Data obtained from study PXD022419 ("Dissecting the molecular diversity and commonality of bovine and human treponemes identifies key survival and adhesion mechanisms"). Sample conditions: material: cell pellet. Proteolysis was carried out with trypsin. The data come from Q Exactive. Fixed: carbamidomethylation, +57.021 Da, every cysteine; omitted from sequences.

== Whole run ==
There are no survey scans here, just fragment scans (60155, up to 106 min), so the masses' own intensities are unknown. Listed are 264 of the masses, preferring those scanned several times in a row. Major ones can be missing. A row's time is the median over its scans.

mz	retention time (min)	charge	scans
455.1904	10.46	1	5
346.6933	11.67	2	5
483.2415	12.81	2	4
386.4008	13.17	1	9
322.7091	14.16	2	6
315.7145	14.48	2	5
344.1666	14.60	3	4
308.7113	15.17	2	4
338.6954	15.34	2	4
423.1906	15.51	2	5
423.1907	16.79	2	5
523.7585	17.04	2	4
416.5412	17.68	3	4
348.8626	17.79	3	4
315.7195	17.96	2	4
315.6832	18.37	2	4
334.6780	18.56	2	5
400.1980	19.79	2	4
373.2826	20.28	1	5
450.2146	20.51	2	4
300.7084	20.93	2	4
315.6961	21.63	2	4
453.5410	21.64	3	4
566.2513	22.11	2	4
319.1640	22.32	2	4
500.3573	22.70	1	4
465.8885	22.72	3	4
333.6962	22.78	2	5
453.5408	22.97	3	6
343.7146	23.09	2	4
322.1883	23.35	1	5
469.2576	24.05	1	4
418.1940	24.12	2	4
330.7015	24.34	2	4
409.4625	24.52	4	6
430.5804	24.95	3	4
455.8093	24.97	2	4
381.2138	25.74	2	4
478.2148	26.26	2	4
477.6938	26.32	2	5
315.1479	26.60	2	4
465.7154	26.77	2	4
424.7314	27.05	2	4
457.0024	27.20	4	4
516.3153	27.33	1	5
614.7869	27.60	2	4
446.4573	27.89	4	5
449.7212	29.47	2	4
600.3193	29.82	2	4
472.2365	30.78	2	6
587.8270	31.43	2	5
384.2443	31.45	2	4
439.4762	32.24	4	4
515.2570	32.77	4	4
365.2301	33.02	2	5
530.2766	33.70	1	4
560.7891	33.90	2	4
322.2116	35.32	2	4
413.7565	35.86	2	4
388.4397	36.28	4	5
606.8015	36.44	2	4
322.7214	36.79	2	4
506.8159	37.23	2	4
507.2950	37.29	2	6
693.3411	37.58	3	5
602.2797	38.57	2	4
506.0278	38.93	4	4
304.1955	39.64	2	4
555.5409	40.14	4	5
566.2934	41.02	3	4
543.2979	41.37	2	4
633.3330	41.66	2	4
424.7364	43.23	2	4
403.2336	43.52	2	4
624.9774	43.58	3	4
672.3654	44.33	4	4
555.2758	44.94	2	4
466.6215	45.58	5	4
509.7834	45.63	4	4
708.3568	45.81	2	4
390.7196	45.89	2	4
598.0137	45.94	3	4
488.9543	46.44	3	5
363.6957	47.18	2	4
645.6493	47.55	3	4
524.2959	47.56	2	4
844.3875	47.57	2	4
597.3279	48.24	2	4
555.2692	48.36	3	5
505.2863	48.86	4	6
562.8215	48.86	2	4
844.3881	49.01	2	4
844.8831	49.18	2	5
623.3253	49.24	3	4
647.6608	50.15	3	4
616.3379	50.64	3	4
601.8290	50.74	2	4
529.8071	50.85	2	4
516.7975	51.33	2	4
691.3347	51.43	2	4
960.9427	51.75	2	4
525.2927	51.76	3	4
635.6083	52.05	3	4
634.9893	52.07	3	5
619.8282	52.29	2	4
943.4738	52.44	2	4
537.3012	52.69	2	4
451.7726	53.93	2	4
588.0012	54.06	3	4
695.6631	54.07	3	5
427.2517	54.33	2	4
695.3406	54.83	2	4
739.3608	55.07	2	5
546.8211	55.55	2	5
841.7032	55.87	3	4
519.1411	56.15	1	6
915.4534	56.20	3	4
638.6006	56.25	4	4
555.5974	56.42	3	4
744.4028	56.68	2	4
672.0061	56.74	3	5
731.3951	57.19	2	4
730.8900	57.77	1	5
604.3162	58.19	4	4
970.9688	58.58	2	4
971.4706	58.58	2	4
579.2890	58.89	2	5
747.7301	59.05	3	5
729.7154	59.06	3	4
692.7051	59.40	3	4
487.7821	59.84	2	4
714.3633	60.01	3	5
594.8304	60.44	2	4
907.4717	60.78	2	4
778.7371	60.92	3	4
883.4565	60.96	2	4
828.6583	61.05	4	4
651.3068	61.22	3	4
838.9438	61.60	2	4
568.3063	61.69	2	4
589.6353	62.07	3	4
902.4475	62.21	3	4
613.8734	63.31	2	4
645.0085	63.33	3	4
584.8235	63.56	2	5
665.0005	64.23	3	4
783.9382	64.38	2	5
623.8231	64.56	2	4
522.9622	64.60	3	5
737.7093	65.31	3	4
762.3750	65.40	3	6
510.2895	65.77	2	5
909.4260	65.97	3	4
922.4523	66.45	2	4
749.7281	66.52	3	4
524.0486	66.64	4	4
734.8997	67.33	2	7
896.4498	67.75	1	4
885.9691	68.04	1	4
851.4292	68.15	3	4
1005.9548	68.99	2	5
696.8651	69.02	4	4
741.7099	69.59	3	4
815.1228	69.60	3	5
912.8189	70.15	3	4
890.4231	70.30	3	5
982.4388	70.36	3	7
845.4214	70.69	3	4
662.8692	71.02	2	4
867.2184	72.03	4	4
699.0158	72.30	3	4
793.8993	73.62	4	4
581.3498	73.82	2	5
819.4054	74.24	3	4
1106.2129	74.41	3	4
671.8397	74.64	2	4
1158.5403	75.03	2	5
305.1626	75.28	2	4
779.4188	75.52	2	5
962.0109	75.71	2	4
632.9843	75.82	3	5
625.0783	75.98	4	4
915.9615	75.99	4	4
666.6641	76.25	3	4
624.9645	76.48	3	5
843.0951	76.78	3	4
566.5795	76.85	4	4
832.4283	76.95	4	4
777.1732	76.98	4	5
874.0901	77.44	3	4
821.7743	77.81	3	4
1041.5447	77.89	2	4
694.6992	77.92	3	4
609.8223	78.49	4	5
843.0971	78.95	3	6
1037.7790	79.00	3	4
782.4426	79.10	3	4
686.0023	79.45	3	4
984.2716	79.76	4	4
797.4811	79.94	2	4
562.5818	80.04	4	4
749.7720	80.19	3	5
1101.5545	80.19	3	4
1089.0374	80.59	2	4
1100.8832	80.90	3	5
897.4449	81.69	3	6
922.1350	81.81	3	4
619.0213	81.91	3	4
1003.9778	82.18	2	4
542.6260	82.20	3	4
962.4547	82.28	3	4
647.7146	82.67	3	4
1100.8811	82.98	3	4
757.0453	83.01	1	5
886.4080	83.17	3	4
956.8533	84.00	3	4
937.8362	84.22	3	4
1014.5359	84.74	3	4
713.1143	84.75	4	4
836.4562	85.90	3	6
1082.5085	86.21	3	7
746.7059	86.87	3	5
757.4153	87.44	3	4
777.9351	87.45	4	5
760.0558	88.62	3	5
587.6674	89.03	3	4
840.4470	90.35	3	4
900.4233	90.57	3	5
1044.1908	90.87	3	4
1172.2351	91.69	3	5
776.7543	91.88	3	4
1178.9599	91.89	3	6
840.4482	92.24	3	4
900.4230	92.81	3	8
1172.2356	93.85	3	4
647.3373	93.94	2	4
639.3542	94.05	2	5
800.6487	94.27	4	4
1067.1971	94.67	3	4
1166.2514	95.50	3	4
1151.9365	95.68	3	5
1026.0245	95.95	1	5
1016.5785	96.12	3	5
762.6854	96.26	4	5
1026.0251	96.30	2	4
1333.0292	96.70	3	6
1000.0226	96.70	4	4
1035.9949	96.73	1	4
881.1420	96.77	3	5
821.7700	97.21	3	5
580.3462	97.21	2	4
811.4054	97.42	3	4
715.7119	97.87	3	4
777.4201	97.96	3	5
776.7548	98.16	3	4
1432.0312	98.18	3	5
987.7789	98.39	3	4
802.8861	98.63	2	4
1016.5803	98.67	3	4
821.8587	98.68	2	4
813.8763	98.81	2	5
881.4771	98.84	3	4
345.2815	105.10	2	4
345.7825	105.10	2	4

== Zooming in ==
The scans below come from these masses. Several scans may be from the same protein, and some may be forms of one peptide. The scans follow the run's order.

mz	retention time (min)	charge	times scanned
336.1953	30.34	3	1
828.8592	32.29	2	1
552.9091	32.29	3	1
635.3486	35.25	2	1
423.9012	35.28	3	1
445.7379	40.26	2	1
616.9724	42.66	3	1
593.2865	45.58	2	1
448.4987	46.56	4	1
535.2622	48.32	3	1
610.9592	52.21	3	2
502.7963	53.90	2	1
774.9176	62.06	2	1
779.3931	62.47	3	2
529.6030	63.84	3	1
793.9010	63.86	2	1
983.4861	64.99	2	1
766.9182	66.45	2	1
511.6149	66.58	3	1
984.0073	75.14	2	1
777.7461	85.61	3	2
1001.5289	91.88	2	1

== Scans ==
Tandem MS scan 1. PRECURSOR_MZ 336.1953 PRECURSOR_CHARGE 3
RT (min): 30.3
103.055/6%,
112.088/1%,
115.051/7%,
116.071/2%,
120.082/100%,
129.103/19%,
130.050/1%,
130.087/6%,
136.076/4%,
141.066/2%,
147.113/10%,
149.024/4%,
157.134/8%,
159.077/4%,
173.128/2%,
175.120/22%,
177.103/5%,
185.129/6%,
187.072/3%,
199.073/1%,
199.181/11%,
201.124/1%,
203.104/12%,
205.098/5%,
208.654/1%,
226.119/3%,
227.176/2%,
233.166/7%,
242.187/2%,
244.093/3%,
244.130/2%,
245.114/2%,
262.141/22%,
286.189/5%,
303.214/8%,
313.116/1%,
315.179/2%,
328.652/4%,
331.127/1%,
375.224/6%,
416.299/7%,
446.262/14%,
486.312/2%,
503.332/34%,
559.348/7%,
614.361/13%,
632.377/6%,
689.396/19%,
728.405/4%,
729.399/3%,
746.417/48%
Peak labels:
- 175.12: y_1 +R
- 303.21: y_2 +K
- 416.30: y_3 +L
- 208.65: y_3²⁺
- 503.33: y_4 +S
- 632.38: y_5 +E
- 689.40: y_6 +G
- 746.42: y_7 +G
- 286.19: y_2-NH3
- 614.36: y_5-H2O
- 728.41: y_7-H2O
- 233.17: a_2
- 115.05: internal GG
- 159.08: internal GE-CO
- 173.13: internal SL-CO
- 177.10: internal FG-CO
- 187.07: internal GE
- 201.12: internal SL
- 205.10: internal FG
- 242.19: internal LK
- 244.09: internal GGE
- 331.13: internal GGES
- 112.09: R-NH3 immonium
- 120.08: F immonium
Candidates:
* LFGGESLKR - 99%
Protein: Protein translocase subunit SecA (secA, A0AAE6M922, Treponema phagedenis)

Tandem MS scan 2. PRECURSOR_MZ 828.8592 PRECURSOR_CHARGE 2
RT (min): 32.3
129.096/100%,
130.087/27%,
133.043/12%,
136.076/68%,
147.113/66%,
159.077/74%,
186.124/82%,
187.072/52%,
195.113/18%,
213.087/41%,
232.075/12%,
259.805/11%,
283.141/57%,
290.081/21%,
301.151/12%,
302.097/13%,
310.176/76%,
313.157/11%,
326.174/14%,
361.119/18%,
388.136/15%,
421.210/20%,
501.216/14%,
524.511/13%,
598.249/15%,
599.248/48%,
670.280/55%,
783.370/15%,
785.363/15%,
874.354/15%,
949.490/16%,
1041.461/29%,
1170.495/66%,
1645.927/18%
Peak labels:
- 147.11: y_1 +K
- 310.18: y_2 +Y
- 599.25: y_4 +CE
- 670.28: y_5 +A
- 783.37: y_6 +I
- 1041.46: y_8 +EE
- 1170.50: y_9 +E
- 187.07: b_2 +DA
- 302.10: b_3 +D
- 130.09: y_1-NH3
- 421.21: y_3-H2O
- 598.25: b_6-H2O
- 159.08: a_2
- 186.12: internal GK
- 232.08: internal AC
- 290.08: internal CE
- 301.15: internal DGK
- 361.12: internal ACE
- 388.14: internal EEE
- 501.22: internal EEEI
- 133.04: C(cam) immonium
- 136.08: Y immonium
Candidates:
* DADGKEEEIACEYK - 99%
Protein: Hemin-binding protein B (hbpB, A0A0B7GZP4, Treponema phagedenis)

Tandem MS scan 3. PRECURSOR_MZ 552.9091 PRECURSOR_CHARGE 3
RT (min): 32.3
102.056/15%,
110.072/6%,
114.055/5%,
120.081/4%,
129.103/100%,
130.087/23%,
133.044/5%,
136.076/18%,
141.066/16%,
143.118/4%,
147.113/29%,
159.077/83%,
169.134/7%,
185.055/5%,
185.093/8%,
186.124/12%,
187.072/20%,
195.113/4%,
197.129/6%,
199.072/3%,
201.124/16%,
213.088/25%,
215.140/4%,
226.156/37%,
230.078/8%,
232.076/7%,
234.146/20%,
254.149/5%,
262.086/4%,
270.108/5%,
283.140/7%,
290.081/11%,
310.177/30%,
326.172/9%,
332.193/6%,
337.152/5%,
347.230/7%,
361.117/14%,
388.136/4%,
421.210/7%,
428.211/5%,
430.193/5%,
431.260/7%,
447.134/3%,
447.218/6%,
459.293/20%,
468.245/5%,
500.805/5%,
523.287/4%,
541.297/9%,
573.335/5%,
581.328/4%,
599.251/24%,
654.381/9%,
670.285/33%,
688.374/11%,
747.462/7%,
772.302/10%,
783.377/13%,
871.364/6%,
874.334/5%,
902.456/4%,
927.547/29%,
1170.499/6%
The same neutral mass as scan 2, in a different charge state and at about the same time. The peaks in common include scan 2's b_2, y_1, y_2, y_4, y_5, y_6 and y_9.
Peak labels:
- 147.11: y_1 +K
- 310.18: y_2 +Y
- 599.25: y_4 +CE
- 670.29: y_5 +A
- 783.38: y_6 +I
- 1170.50: y_9 +EEE
- 187.07: b_2 +DA
- 129.10: y_1-H2O
- 130.09: y_1-NH3
- 421.21: y_3-H2O
- 159.08: a_2
- 361.12: internal ACE
- 388.14: internal EEE
- 430.19: internal DGKE
- 102.06: E immonium
- 133.04: C(cam) immonium
- 136.08: Y immonium
Candidates:
* DADGKEEEIACEYK - 99%
Protein: Hemin-binding protein B (hbpB, A0A0B7GZP4, Treponema phagedenis)
Apparently also in the isolation window: VPDLTDDDVDNPKSK, 3+, precursor 553.27. Ions: b_2 197.13, y_2 234.15, y_4 459.29, y_5 573.34, b_8 871.36, y_8 902.46

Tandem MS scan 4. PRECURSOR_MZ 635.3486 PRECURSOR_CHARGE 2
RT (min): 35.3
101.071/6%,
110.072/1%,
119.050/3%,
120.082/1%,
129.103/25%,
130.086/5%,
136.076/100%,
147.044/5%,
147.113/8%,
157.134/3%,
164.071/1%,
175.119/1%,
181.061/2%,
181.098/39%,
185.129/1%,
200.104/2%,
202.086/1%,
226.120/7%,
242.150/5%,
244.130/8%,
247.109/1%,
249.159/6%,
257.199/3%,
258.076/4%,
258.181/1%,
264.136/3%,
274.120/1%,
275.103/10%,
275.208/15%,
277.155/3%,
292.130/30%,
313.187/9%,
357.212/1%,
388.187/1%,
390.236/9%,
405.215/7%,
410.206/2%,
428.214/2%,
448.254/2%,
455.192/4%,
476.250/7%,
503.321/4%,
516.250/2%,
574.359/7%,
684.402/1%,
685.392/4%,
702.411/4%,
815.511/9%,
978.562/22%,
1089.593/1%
Peak labels:
- 147.11: y_1 +K
- 275.21: y_2 +K
- 390.24: y_3 +D
- 503.32: y_4 +I
- 574.36: y_5 +A
- 702.41: y_6 +Q
- 978.56: y_8 +YL
- 292.13: b_2 +YQ
- 455.19: b_3 +Y
- 129.10: y_1-H2O
- 130.09: y_1-NH3
- 257.20: y_2-H2O
- 258.18: y_2-NH3
- 684.40: y_6-H2O
- 685.39: y_6-NH3
- 1089.59: y_9-NH3
- 274.12: b_2-H2O
- 275.10: b_2-NH3
- 264.14: a_2
- 157.13: internal AI-CO
- 185.13: internal AI
- 200.10: internal QA
- 242.15: internal LQ
- 244.13: internal DK
- 249.16: internal YL-CO
- 277.16: internal YL
- 313.19: internal LQA
- 357.21: internal IDK
- 405.22: internal QYL
- 428.21: internal QAID
- 476.25: internal YLQA
- 101.07: Q immonium
- 136.08: Y immonium
Candidates:
* YQYLQAIDKK - 99%
Protein: Protein translocase subunit SecA (secA, A0AAE6M922, Treponema phagedenis)

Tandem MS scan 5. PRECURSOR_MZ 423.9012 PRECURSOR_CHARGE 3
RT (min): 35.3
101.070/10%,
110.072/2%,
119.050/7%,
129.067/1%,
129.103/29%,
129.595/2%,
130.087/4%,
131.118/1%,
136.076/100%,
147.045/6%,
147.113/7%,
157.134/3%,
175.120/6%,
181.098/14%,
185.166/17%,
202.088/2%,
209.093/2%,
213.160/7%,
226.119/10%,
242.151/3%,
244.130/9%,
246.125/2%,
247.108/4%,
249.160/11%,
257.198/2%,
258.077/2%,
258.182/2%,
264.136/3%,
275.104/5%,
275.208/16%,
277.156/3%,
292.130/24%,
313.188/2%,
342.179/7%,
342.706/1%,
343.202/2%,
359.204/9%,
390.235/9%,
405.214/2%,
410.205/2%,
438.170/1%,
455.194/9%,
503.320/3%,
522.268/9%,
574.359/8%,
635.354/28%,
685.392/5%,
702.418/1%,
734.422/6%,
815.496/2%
The same neutral mass as scan 4, in a different charge state and at about the same time. The peaks in common include that scan's b_2, b_3, y_1, y_2, y_3, y_4, y_5 and y_6.
Peak labels:
- 147.11: y_1 +K
- 275.21: y_2 +K
- 390.24: y_3 +D
- 503.32: y_4 +I
- 574.36: y_5 +A
- 702.42: y_6 +Q
- 815.50: y_7 +L
- 292.13: b_2 +YQ
- 455.19: b_3 +Y
- 129.10: y_1-H2O
- 130.09: y_1-NH3
- 257.20: y_2-H2O
- 258.18: y_2-NH3
- 129.60: y_2-NH3²⁺
- 685.39: y_6-NH3
- 342.71: y_6-H2O²⁺
- 343.20: y_6-NH3²⁺
- 275.10: b_2-NH3
- 438.17: b_3-NH3
- 264.14: a_2
- 242.15: internal LQ
- 244.13: internal DK
- 249.16: internal YL-CO
- 277.16: internal YL
- 313.19: internal LQA
- 405.21: internal QYL
- 101.07: Q immonium
- 136.08: Y immonium
Candidates:
* YQYLQAIDKK - 99%
Protein: Protein translocase subunit SecA (secA, A0AAE6M922, Treponema phagedenis)
Apparently also in the isolation window: IVIYPSR, 2+, precursor 424.26. Ions: y_1 175.12, b_2 213.16, y_3 359.20, y_4 522.27, y_5 635.35, y_6 734.42

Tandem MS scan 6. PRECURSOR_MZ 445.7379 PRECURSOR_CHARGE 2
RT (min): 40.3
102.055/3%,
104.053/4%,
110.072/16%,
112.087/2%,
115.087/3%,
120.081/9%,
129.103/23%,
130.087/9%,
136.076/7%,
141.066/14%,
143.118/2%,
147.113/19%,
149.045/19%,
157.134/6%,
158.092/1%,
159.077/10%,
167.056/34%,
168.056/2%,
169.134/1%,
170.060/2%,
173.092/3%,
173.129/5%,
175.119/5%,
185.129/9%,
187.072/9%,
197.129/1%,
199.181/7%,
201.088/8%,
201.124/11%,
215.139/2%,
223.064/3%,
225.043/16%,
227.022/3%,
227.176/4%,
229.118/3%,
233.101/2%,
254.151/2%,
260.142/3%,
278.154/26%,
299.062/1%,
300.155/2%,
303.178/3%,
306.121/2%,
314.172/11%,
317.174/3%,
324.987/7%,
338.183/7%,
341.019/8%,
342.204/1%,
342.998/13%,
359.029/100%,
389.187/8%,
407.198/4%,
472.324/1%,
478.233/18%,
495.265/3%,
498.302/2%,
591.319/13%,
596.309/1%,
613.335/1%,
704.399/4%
Peak labels:
- 147.11: y_1 +K
- 278.15: y_2 +M
- 407.20: y_3 +E
- 478.23: y_4 +A
- 591.32: y_5 +I
- 704.40: y_6 +I
- 187.07: b_2 +AD
- 300.16: b_3 +I
- 129.10: y_1-H2O
- 130.09: y_1-NH3
- 260.14: y_2-H2O
- 389.19: y_3-H2O
- 159.08: a_2
- 314.17: internal IAE
- 342.20: internal DII
- 102.06: E immonium
- 104.05: M immonium
Candidates:
* ADIIAEMK - 99%
Protein: Hemin-binding protein B (hbpB, A0A0B7GZP4, Treponema phagedenis)

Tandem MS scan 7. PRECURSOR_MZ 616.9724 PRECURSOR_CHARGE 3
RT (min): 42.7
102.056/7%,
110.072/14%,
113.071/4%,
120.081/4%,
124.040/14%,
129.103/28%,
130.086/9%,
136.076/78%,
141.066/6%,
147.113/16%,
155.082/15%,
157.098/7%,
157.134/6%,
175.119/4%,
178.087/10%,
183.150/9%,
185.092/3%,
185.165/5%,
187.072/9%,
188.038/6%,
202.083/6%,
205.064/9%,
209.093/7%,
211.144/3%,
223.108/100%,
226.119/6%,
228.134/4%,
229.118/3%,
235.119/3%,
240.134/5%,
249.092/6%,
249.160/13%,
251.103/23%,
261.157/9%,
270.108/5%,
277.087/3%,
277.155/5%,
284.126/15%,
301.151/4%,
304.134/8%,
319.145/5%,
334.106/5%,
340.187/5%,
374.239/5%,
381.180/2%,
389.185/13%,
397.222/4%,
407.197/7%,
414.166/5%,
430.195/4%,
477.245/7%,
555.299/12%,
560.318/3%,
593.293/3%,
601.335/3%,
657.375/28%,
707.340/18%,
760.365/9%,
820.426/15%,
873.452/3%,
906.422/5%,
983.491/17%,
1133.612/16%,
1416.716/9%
Peak labels:
- 147.11: y_1 +K
- 261.16: y_2 +N
- 374.24: y_3 +L
- 560.32: y_4 +W
- 657.38: y_5 +P
- 1133.61: y_9
- 1416.72: y_12 +PGE
- 157.10: b_2 +VG
- 304.13: b_3 +M[+15.9949]
- 130.09: y_1-NH3
- 240.13: b_3-CH4SO
- 129.10: a_2
- 284.13: internal EPG
- 334.11: internal GM[+15.9949]E
- 340.19: internal EPI
- 381.18: internal PGEP
- 397.22: internal PWL
- 477.25: internal PIEH
- 102.06: E immonium
- 110.07: H immonium
Candidates:
* VGM[+15.9949]EPGEPIEHPWLNK - 99%
Protein: Protein translocase subunit SecA (secA, A0AAE6M922, Treponema phagedenis)
Apparently also in the isolation window: SYYINSVEMK, 2+, precursor 617.30. Ions: b_2 251.10, y_3 407.20, b_3 414.17, y_6 707.34, y_7 820.43, y_8 983.49

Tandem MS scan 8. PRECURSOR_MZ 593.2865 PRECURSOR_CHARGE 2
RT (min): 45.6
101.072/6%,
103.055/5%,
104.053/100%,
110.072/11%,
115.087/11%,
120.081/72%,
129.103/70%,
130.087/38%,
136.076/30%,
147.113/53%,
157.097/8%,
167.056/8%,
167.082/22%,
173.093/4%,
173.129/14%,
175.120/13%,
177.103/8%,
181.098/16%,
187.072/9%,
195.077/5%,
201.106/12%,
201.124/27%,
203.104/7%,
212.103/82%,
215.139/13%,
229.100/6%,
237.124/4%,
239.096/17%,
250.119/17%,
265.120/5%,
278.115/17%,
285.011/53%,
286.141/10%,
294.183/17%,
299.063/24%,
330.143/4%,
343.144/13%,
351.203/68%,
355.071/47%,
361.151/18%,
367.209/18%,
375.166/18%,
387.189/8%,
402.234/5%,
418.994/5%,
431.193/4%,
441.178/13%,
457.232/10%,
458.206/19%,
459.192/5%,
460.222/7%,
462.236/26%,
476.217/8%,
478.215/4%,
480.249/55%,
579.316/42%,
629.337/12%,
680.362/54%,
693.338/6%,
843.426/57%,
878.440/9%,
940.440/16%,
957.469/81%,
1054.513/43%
Peak labels:
- 147.11: y_1 +K
- 294.18: y_2 +F
- 351.20: y_3 +G
- 480.25: y_4 +E
- 579.32: y_5 +V
- 680.36: y_6 +T
- 843.43: y_7 +Y
- 957.47: y_8 +N
- 1054.51: y_9 +P
- 229.10: b_2 +MP
- 343.14: b_3 +N
- 129.10: y_1-H2O
- 130.09: y_1-NH3
- 462.24: y_4-H2O
- 940.44: y_8-NH3
- 201.11: a_2
- 173.13: internal TV-CO
- 187.07: internal EG
- 201.12: internal TV
- 212.10: internal PN
- 237.12: internal YT-CO
- 250.12: internal NY-CO
- 265.12: internal YT
- 278.12: internal NY
- 286.14: internal VEG
- 375.17: internal PNY
- 387.19: internal TVEG
- 476.22: internal PNYT
- 104.05: M immonium
- 120.08: F immonium
- 136.08: Y immonium
Candidates:
* MPNYTVEGFK - 99%
Protein: Hemin-binding protein B (hbpB, A0A0B7GZP4, Treponema phagedenis)

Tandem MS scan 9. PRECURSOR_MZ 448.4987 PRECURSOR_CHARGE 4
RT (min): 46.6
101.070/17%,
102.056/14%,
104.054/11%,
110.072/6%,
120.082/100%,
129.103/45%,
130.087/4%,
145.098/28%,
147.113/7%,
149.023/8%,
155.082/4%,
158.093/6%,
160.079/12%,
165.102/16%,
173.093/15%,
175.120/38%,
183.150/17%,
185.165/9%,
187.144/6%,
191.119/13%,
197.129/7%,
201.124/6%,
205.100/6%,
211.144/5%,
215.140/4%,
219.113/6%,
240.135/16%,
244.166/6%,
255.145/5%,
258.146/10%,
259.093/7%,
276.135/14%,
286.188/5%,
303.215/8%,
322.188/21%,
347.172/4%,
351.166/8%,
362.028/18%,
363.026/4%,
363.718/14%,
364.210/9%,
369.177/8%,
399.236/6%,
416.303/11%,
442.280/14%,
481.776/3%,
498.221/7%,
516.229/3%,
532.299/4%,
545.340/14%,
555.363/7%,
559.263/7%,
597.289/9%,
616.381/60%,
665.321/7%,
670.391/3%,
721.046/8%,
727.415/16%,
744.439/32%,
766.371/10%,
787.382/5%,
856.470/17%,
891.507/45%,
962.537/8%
Peak labels:
- 175.12: y_1 +R
- 303.22: y_2 +K
- 416.30: y_3 +L
- 545.34: y_4 +E
- 616.38: y_5 +A
- 744.44: y_6 +Q
- 891.51: y_7 +F
- 962.54: y_8 +A
- 481.78: y_8²⁺
- 532.30: y_9²⁺ +T
- 258.15: b_2 +EK
- 516.23: b_4 +EE
- 158.09: y_1-NH3
- 286.19: y_2-NH3
- 727.42: y_6-NH3
- 363.72: y_6-H2O²⁺
- 364.21: y_6-NH3²⁺
- 240.14: b_2-H2O
- 369.18: b_3-H2O
- 498.22: b_4-H2O
- 597.29: b_5-H2O
- 102.06: a_1
- 145.10: internal TA-CO
- 155.08: internal TA-H2O
- 173.09: internal TA
- 187.14: internal IT-CO
- 191.12: internal AF-CO
- 197.13: internal IT-H2O
- 215.14: internal IT
- 219.11: internal AF
- 259.09: internal EE
- 276.14: internal FQ
- 347.17: internal AFQ
- 101.07: Q immonium
- 120.08: F immonium
Candidates:
* EKEEVITAFQAELKR - 99%
Protein: Protein translocase subunit SecA (secA, A0AAE6M922, Treponema phagedenis)

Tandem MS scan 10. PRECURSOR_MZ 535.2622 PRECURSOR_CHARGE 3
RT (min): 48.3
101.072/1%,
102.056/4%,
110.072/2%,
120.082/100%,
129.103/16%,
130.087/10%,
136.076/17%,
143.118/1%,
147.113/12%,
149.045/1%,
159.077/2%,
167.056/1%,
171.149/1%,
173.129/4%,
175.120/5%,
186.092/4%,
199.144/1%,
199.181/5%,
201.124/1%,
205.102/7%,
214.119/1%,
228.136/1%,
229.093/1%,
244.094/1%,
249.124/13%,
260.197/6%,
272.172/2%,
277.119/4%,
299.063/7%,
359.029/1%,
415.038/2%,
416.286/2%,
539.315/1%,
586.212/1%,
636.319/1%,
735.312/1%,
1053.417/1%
Peak labels: none made
Candidates: unknown

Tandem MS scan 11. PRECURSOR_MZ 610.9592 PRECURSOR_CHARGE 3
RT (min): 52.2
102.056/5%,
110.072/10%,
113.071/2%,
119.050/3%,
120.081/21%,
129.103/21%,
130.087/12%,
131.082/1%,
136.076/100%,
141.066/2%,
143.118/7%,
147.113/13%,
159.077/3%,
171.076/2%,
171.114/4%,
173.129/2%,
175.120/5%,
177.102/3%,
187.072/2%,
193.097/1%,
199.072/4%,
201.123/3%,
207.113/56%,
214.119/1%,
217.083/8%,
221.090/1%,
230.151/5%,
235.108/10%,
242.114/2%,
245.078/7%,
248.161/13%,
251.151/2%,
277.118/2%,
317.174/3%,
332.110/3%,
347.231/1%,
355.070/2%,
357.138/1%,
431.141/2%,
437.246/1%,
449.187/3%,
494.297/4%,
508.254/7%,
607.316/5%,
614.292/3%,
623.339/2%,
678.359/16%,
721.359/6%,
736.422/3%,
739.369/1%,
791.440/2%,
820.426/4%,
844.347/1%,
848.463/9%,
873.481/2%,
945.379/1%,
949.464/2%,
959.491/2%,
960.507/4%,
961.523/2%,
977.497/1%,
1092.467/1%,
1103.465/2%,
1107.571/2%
Peak labels:
- 147.11: y_1 +K
- 248.16: y_2 +T
- 347.23: y_3 +V
- 494.30: y_4 +F
- 623.34: y_5 +E
- 736.42: y_6 +I
- 873.48: y_7 +H
- 437.25: y_7²⁺
- 960.51: y_8 +S
- 1107.57: y_9 +F
- 235.11: b_2 +AY
- 129.10: y_1-H2O
- 130.09: y_1-NH3
- 230.15: y_2-H2O
- 207.11: a_2
- 131.08: internal GT-CO
- 141.07: internal GT-H2O
- 159.08: internal GT
- 173.13: internal VT-CO
- 193.10: internal YG-CO
- 199.07: internal TD-H2O
- 201.12: internal VT
- 217.08: internal TD
- 221.09: internal YG
- 251.15: internal HI
- 277.12: internal EF
- 332.11: internal TDD
- 102.06: E immonium
- 110.07: H immonium
- 120.08: F immonium
- 136.08: Y immonium
Candidates:
* AYGTTDDFSHIEFVTK - 99%
Protein: Hemin-binding protein B (hbpB, A0A0B7GZP4, Treponema phagedenis)

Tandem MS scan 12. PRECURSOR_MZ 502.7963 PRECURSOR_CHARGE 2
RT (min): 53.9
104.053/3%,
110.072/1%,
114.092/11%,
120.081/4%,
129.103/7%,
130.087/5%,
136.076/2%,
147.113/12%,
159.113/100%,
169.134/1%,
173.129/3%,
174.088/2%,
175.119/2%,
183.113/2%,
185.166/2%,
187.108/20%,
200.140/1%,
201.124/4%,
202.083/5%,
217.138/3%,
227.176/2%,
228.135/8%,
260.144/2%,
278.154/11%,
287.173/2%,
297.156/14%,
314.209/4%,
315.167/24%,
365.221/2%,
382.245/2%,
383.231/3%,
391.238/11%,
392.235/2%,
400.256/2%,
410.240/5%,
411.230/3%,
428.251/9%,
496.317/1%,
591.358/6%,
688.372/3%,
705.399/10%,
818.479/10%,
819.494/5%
Peak labels:
- 147.11: y_1 +K
- 278.15: y_2 +M
- 391.24: y_3 +L
- 591.36: y_5 +SI
- 705.40: y_6 +N
- 818.48: y_7 +L
- 187.11: b_2 +SV
- 129.10: y_1-H2O
- 130.09: y_1-NH3
- 260.14: y_2-H2O
- 287.17: y_5-H2O²⁺
- 688.37: y_6-NH3
- 159.11: a_2
- 173.13: internal SI-CO
- 174.09: internal NS-CO
- 183.11: internal SI-H2O
- 200.14: internal LN-CO
- 201.12: internal SI
- 202.08: internal NS
- 227.18: internal IL
- 228.14: internal LN
- 297.16: internal LNS-H2O
- 314.21: internal SIL
- 315.17: internal LNS
- 428.25: internal LNSI
- 104.05: M immonium
Candidates:
* SVLNSILMK - 99%
Protein: Hemin-binding protein B (hbpB, A0A0B7GZP4, Treponema phagedenis)

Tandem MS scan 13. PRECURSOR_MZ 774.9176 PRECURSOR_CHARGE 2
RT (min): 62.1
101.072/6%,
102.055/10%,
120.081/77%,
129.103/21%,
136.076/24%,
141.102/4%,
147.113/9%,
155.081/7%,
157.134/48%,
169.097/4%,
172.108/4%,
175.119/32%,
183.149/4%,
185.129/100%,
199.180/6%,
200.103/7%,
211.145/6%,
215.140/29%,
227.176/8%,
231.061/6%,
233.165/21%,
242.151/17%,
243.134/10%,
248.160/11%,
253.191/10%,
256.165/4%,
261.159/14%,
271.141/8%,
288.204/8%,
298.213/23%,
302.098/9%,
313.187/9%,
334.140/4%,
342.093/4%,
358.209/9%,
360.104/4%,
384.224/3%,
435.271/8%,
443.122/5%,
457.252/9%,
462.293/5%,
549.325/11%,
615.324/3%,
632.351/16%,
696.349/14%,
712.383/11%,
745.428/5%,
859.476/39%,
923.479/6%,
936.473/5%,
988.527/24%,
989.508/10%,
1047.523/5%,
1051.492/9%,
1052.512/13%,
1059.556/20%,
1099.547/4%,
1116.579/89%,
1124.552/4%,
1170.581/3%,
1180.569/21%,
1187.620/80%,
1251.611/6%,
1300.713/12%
Peak labels:
- 175.12: y_1 +R
- 288.20: y_2 +L
- 435.27: y_3 +F
- 696.35: y_5 +NM[+15.9949]
- 923.48: y_7 +NI
- 1052.51: y_8 +E
- 1180.57: y_10 +GA
- 1251.61: y_11 +A
- 185.13: b_2 +IA
- 298.21: b_3 +L
- 632.35: y_5-CH4SO
- 859.48: y_7-CH4SO
- 988.53: y_8-CH4SO
- 1059.56: y_9-CH4SO
- 1116.58: y_10-CH4SO
- 1187.62: y_11-CH4SO
- 157.13: a_2
- 200.10: internal AGA
- 242.15: internal LAG
- 256.17: internal ALA
- 313.19: internal ALAG
- 102.06: E immonium
- 120.08: F immonium
Candidates:
* IALAGAENINM[+15.9949]FLR - 99%
Protein: Protein translocase subunit SecA (secA, A0AAE6M922, Treponema phagedenis)

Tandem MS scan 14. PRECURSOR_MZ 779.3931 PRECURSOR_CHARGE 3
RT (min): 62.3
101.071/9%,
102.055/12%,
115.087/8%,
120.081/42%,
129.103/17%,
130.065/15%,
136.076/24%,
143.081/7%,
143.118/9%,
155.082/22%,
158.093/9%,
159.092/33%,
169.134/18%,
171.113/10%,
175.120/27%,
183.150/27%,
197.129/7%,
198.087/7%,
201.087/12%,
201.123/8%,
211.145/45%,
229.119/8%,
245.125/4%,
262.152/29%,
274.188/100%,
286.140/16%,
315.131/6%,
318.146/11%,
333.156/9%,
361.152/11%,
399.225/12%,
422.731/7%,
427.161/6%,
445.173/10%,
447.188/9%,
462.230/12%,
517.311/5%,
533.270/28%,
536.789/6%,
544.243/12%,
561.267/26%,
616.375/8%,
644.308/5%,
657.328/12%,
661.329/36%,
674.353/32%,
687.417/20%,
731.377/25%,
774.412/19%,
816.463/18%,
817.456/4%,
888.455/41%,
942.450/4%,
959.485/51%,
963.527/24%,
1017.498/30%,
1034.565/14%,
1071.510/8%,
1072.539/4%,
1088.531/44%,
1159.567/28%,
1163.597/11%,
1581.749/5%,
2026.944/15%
Peak labels:
- 175.12: y_1 +R
- 274.19: y_2 +V
- 517.31: y_4 +KD
- 616.38: y_5 +V
- 687.42: y_6 +A
- 816.46: y_7 +E
- 963.53: y_8 +F
- 1034.57: y_9 +A
- 2026.94: y_18
- 211.15: b_2 +IP
- 158.09: y_1-NH3
- 183.15: a_2
- 318.15: internal PGY
- 361.15: internal SSW
- 447.19: internal PGYE
- 102.06: E immonium
- 120.08: F immonium
- 136.08: Y immonium
- 159.09: W immonium
Candidates:
* IPVPGYEGSSWEAFEAVKDVR - 99%
Protein: Hemin-binding protein B (hbpB, A0A0B7GZP4, Treponema phagedenis)

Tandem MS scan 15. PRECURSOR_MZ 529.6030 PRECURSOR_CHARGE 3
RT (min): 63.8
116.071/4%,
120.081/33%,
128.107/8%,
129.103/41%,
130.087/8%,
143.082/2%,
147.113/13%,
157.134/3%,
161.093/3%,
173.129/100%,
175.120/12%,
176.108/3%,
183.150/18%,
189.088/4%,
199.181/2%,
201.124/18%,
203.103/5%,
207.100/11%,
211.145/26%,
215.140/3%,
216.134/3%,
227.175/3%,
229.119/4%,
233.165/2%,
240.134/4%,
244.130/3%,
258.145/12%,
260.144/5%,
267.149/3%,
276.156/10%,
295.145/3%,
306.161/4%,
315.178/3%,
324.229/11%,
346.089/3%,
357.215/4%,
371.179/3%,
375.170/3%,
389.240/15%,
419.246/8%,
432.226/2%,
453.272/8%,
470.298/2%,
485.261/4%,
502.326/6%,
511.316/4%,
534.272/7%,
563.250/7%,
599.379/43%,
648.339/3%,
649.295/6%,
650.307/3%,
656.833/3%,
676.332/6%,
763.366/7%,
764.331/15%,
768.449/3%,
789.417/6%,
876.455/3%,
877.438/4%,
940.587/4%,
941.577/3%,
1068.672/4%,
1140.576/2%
Peak labels:
- 175.12: y_1 +R
- 306.16: y_2 +M
- 419.25: y_3 +L
- 534.27: y_4 +D
- 649.30: y_5 +D
- 764.33: y_6 +D
- 216.13: b_2 +SK
- 120.08: F immonium
Candidates:
* SKFFLSLDDDLMR - 99%
Protein: Protein translocase subunit SecA (secA, A0AAE6M922, Treponema phagedenis)
Apparently also in the isolation window: SISTMKDLLPLLEK, 3+, precursor 529.98. Ions: y_1 147.11, b_2 201.12, y_2 276.16, y_3 389.24, y_4 502.33, y_5 599.38, b_6 648.34, b_7 763.37, b_8 876.46, y_9 1068.67

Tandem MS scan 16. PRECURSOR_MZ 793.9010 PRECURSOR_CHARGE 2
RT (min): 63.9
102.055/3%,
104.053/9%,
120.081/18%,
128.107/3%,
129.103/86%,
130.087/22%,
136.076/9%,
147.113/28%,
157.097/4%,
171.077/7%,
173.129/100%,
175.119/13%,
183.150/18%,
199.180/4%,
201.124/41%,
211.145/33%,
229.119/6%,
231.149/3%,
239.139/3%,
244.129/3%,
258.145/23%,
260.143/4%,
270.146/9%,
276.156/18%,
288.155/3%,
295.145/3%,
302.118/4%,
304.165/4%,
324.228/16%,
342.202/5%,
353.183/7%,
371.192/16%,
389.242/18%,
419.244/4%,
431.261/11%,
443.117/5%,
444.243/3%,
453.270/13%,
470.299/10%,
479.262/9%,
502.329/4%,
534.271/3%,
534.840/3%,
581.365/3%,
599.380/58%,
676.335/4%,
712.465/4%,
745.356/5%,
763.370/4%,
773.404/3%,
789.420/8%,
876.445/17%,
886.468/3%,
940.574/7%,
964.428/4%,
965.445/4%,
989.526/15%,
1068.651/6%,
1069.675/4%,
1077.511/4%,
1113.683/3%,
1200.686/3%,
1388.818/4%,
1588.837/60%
The same neutral mass as scan 15, in a different charge state and at about the same time. Recurring here: scan 15's y_1, y_3 and y_4.
Peak labels:
- 175.12: y_1 +R
- 419.24: y_3 +LM
- 534.27: y_4 +D
- 104.05: M immonium
- 120.08: F immonium
Candidates:
* SKFFLSLDDDLMR - 55%
* KSFFLSLDDDLMR - 35%
The peaks leave doubt about the order of one residue pair.
Protein: Protein translocase subunit SecA (secA, A0AAE6M922, Treponema phagedenis), if the peptide is right
Apparently also in the isolation window: SISTMKDLLPLLEK, 2+, precursor 794.46. Ions: y_1 147.11, b_2 201.12, y_2 276.16, b_3 288.16, y_3 389.24, y_5 599.38, y_6 712.47, b_7 763.37, b_8 876.45, y_8 940.57

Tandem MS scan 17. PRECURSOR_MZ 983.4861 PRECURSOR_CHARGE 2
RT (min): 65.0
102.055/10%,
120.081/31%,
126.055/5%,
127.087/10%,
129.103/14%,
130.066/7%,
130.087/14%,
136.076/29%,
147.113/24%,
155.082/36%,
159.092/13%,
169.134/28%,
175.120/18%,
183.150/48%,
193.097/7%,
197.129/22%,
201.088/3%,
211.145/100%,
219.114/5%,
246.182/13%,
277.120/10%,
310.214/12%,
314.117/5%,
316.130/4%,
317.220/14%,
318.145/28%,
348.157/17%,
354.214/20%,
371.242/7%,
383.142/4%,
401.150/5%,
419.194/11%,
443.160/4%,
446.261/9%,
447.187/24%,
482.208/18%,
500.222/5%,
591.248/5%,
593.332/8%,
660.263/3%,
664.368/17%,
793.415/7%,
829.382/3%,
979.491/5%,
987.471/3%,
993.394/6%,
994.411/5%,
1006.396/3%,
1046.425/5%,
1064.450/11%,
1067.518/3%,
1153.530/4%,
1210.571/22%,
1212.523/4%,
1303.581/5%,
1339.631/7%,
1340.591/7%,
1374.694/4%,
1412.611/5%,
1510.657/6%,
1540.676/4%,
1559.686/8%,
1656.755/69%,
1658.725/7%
Against scan 14, the neutral mass is about 370.20 Da lighter. The peaks in common include scan 14's b_2. Shifted by that mass: that scan's y_4 to 147.11 (y_1 here), y_5 to 246.18 (y_2 here), y_6 to 317.22 (y_3 here), y_7 to 446.26 (y_4 here), y_8 to 593.33 (y_5 here).
Peak labels:
- 147.11: y_1 +K
- 246.18: y_2 +V
- 317.22: y_3 +A
- 446.26: y_4 +E
- 593.33: y_5 +F
- 664.37: y_6 +A
- 793.42: y_7 +E
- 979.49: y_8 +W
- 1210.57: y_11 +GSS
- 1339.63: y_12 +E
- 1559.69: y_14 +GY
- 1656.76: y_15 +P
- 211.15: b_2 +IP
- 310.21: b_3 +V
- 987.47: b_10
- 129.10: y_1-H2O
- 130.09: y_1-NH3
- 183.15: a_2
- 127.09: internal PG-CO
- 155.08: internal PG
- 169.13: internal PV-CO
- 197.13: internal PV
- 201.09: internal EA
- 219.11: internal AF
- 277.12: internal FE
- 316.13: internal WE
- 318.15: internal PGY
- 348.16: internal EAF
- 419.19: internal AFEA
- 447.19: internal PGYE
- 102.06: E immonium
- 120.08: F immonium
- 136.08: Y immonium
- 159.09: W immonium
Candidates:
* IPVPGYEGSSWEAFEAVK - 99%
Protein: Hemin-binding protein B (hbpB, A0A0B7GZP4, Treponema phagedenis)

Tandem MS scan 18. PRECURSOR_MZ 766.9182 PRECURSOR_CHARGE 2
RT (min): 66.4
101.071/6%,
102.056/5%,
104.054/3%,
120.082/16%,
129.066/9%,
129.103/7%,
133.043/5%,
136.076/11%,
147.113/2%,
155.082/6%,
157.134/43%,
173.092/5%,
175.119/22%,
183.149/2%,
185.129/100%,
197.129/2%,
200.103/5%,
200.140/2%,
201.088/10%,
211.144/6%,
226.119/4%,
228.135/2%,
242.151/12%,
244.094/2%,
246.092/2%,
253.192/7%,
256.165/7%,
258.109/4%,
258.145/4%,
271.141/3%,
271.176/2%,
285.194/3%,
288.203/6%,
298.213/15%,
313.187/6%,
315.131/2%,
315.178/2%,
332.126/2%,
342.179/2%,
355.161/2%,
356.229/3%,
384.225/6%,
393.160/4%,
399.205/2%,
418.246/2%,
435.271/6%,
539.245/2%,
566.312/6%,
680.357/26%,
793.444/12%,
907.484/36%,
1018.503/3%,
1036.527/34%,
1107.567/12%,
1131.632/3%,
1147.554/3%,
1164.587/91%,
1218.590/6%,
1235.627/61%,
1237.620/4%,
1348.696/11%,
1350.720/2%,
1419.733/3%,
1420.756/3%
Against scan 13, the neutral mass is about 16.00 Da lighter. The peaks in common include scan 13's b_2, b_3, y_1, y_2 and y_3. Shifted by that mass: that scan's y_5 to 680.36, y_7 to 907.48, y_8 to 1036.53, y_10 to 1164.59, y_11 to 1235.63.
Peak labels:
- 175.12: y_1 +R
- 288.20: y_2 +L
- 435.27: y_3 +F
- 566.31: y_4 +M
- 680.36: y_5 +N
- 793.44: y_6 +I
- 907.48: y_7 +N
- 1036.53: y_8 +E
- 1107.57: y_9 +A
- 1164.59: y_10 +G
- 1235.63: y_11 +A
- 1348.70: y_12 +L
- 1419.73: y_13 +A
- 185.13: b_2 +IA
- 298.21: b_3 +L
- 271.18: y_2-NH3
- 418.25: y_3-NH3
- 1147.55: y_10-NH3
- 1218.59: y_11-NH3
- 157.13: a_2
- 101.07: internal AG-CO
- 129.07: internal AG
- 173.09: internal AE-CO
- 200.10: internal AGA
- 200.14: internal NI-CO
- 201.09: internal AE
- 228.14: internal NI
- 242.15: internal LAG
- 244.09: internal EN
- 246.09: internal NM
- 256.17: internal ALA
- 258.11: internal GAE
- 313.19: internal ALAG
- 315.13: internal AEN
- 342.18: internal NIN
- 393.16: internal NMF
- 102.06: E immonium
- 104.05: M immonium
- 120.08: F immonium
Candidates:
* IALAGAENINMFLR - 99%
Protein: Protein translocase subunit SecA (secA, A0AAE6M922, Treponema phagedenis)

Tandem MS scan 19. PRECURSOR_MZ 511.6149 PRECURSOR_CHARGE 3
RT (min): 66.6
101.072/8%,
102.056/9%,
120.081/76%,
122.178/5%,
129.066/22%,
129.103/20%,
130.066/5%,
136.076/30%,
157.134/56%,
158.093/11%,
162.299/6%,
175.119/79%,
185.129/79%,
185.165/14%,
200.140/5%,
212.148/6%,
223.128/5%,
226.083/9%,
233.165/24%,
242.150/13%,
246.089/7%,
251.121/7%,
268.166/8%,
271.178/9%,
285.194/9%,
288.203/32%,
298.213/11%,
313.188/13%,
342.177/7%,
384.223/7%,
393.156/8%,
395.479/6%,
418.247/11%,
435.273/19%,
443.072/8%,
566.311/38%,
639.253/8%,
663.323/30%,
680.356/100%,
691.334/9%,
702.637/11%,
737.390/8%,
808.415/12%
The same neutral mass as scan 18, at another charge and at about the same time. Recurring here: that scan's b_2, b_3, y_1, y_2, y_3, y_4 and y_5.
Peak labels:
- 175.12: y_1 +R
- 288.20: y_2 +L
- 435.27: y_3 +F
- 566.31: y_4 +M
- 680.36: y_5 +N
- 185.13: b_2 +IA
- 298.21: b_3 +L
- 158.09: y_1-NH3
- 271.18: y_2-NH3
- 418.25: y_3-NH3
- 663.32: y_5-NH3
- 157.13: a_2
- 101.07: internal AG-CO
- 129.07: internal AG
- 242.15: internal LAG
- 246.09: internal NM
- 313.19: internal ALAG
- 342.18: internal NIN
- 102.06: E immonium
- 120.08: F immonium
Candidates:
* IALAGAENINMFLR - 99%
Protein: Protein translocase subunit SecA (secA, A0AAE6M922, Treponema phagedenis)

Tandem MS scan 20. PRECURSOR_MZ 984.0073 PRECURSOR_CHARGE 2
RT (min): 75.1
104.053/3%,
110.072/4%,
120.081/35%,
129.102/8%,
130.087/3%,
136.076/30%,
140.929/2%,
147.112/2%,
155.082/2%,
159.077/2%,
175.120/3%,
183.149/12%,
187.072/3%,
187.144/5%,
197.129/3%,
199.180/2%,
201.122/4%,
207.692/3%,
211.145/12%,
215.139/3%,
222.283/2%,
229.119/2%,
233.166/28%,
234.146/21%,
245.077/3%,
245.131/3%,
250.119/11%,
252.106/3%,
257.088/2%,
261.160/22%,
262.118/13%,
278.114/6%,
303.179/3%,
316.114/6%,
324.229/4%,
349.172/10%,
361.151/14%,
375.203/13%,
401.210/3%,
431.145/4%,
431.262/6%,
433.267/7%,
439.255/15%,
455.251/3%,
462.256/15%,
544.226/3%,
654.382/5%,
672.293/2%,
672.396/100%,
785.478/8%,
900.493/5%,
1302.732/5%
Peak labels:
- 147.11: y_1 +K
- 234.15: y_2 +S
- 349.17: y_3 +D
- 462.26: y_4 +L
- 672.40: y_6 +PL
- 785.48: y_7 +I
- 261.16: b_2 +LF
- 375.20: b_3 +N
- 129.10: y_1-H2O
- 130.09: y_1-NH3
- 654.38: y_6-H2O
- 233.17: a_2
- 159.08: internal DA-CO
- 183.15: internal IP-CO
- 187.07: internal DA
- 187.14: internal TL-CO
- 197.13: internal TL-H2O
- 201.12: internal LD-CO
- 211.15: internal IP
- 215.14: internal TL
- 229.12: internal LD
- 245.08: internal ED
- 250.12: internal NY-CO
- 262.12: internal FN
- 278.11: internal NY
- 316.11: internal DAE
- 324.23: internal IPL
- 431.15: internal DAED
- 439.26: internal DIPL
- 120.08: F immonium
- 136.08: Y immonium
Candidates:
* LFNYTLDAEDIPLLDSK - 99%
Protein: Protein translocase subunit SecA (secA, A0AAE6M922, Treponema phagedenis)

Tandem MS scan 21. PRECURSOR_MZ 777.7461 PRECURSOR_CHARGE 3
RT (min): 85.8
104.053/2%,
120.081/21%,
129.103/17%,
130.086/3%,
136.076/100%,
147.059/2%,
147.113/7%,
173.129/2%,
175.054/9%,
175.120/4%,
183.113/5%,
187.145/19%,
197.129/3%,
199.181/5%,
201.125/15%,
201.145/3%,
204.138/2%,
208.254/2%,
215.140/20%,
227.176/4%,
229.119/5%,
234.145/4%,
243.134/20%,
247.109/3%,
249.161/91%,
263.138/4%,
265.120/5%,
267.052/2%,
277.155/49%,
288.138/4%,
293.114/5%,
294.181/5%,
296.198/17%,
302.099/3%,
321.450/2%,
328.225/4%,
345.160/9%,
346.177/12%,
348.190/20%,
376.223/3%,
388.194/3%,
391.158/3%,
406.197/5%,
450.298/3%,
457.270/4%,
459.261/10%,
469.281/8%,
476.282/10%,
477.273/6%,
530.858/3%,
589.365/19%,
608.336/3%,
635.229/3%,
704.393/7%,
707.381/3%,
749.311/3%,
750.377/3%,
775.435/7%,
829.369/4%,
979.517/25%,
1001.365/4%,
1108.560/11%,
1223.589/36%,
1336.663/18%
Peak labels:
- 147.11: y_1 +K
- 234.15: y_2 +S
- 348.19: y_4 +GG
- 476.28: y_5 +K
- 589.37: y_6 +L
- 704.39: y_7 +D
- 775.44: y_8 +A
- 979.52: y_10 +GF
- 1108.56: y_11 +E
- 1223.59: y_12 +D
- 1336.66: y_13 +L
- 750.38: y_14²⁺ +Y
- 277.16: b_2 +IY
- 376.22: b_3 +V
- 477.27: b_4 +T
- 129.10: y_1-H2O
- 130.09: y_1-NH3
- 459.26: b_4-H2O
- 249.16: a_2
- 173.13: internal VT-CO
- 183.11: internal VT-H2O
- 187.15: internal TI-CO
- 197.13: internal TI-H2O
- 199.18: internal IL-CO
- 201.13: internal VT
- 215.14: internal TI
- 227.18: internal IL
- 229.12: internal LD
- 243.13: internal LE
- 263.14: internal YV
- 265.12: internal EY-CO
- 293.11: internal EY
- 302.10: internal DEG
- 328.23: internal TIL
- 391.16: internal GFAD
- 406.20: internal LEY
- 120.08: F immonium
- 136.08: Y immonium
Candidates:
* IYVTILEYLDEGFADLKGGSK - 99%
Protein: Protein translocase subunit SecA (secA, A0AAE6M922, Treponema phagedenis)

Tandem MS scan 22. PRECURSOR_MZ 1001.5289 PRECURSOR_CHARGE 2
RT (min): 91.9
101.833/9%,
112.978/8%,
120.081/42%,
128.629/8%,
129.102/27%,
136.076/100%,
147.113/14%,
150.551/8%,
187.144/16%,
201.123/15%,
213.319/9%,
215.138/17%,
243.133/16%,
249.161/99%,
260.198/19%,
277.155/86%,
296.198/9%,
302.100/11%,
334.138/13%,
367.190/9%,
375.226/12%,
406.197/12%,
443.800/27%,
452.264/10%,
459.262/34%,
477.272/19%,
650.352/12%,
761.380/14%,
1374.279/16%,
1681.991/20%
Compared with scan 21, the neutral mass is about 329.17 Da lighter. Recurring here: that scan's b_2, b_4 and y_1. Moved by the same mass: scan 21's y_6 to 260.20 (y_2 here), y_7 to 375.23 (y_3 here), y_10 to 650.35 (y_6 here).
Peak labels:
- 147.11: y_1 +K
- 260.20: y_2 +L
- 375.23: y_3 +D
- 650.35: y_6 +GFA
- 277.16: b_2 +IY
- 477.27: b_4 +VT
- 129.10: y_1-H2O
- 761.38: y_7-H2O
- 459.26: b_4-H2O
- 249.16: a_2
- 187.14: internal TI-CO
- 201.12: internal VT
- 215.14: internal TI
- 243.13: internal LE
- 302.10: internal DEG
- 334.14: internal EGF
- 406.20: internal LEY
- 120.08: F immonium
- 136.08: Y immonium
Candidates:
* IYVTILEYLDEGFADLK - 90%
Protein: Protein translocase subunit SecA (secA, A0AAE6M922, Treponema phagedenis)

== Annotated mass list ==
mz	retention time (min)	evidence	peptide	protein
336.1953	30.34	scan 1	LFGGESLKR	secA
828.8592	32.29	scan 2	DADGKEEEIACEYK	hbpB
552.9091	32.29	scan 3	DADGKEEEIACEYK	hbpB
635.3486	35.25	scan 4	YQYLQAIDKK	secA
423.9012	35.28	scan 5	YQYLQAIDKK	secA
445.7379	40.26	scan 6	ADIIAEMK	hbpB
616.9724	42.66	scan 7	VGM[+15.9949]EPGEPIEHPWLNK	secA
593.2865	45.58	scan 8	MPNYTVEGFK	hbpB
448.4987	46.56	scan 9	EKEEVITAFQAELKR	secA
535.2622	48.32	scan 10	unassigned	-
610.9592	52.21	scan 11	AYGTTDDFSHIEFVTK	hbpB
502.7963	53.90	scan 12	SVLNSILMK	hbpB
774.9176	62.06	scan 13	IALAGAENINM[+15.9949]FLR	secA
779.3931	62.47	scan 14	IPVPGYEGSSWEAFEAVKDVR	hbpB
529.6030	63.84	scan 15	SKFFLSLDDDLMR	secA
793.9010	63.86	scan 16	SKFFLSLDDDLMR (uncertain)	secA, if the peptide is right
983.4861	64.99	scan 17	IPVPGYEGSSWEAFEAVK	hbpB
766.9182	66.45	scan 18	IALAGAENINMFLR	secA
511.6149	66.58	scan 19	IALAGAENINMFLR	secA
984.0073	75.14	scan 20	LFNYTLDAEDIPLLDSK	secA
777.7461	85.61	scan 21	IYVTILEYLDEGFADLKGGSK	secA
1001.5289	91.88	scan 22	IYVTILEYLDEGFADLK	secA

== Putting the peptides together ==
- Scans 1, 4, 5, 7, 9, 13, 15, 18, 19, 20, 21 and 22: 9 peptides of Protein translocase subunit SecA (secA, A0AAE6M922, Treponema phagedenis). These scans cover residues 597-618, 623-638, 689-709, 711-742 and 763-786 of its 916 residues. Scan 16 may belong here too.
- Scans 2, 3, 6, 8, 11, 12, 14 and 17: 7 peptides of Hemin-binding protein B (hbpB, A0A0B7GZP4, Treponema phagedenis). These scans cover residues 71-80, 108-121, 126-146, 269-276, 278-293 and 391-399 of its 399 residues.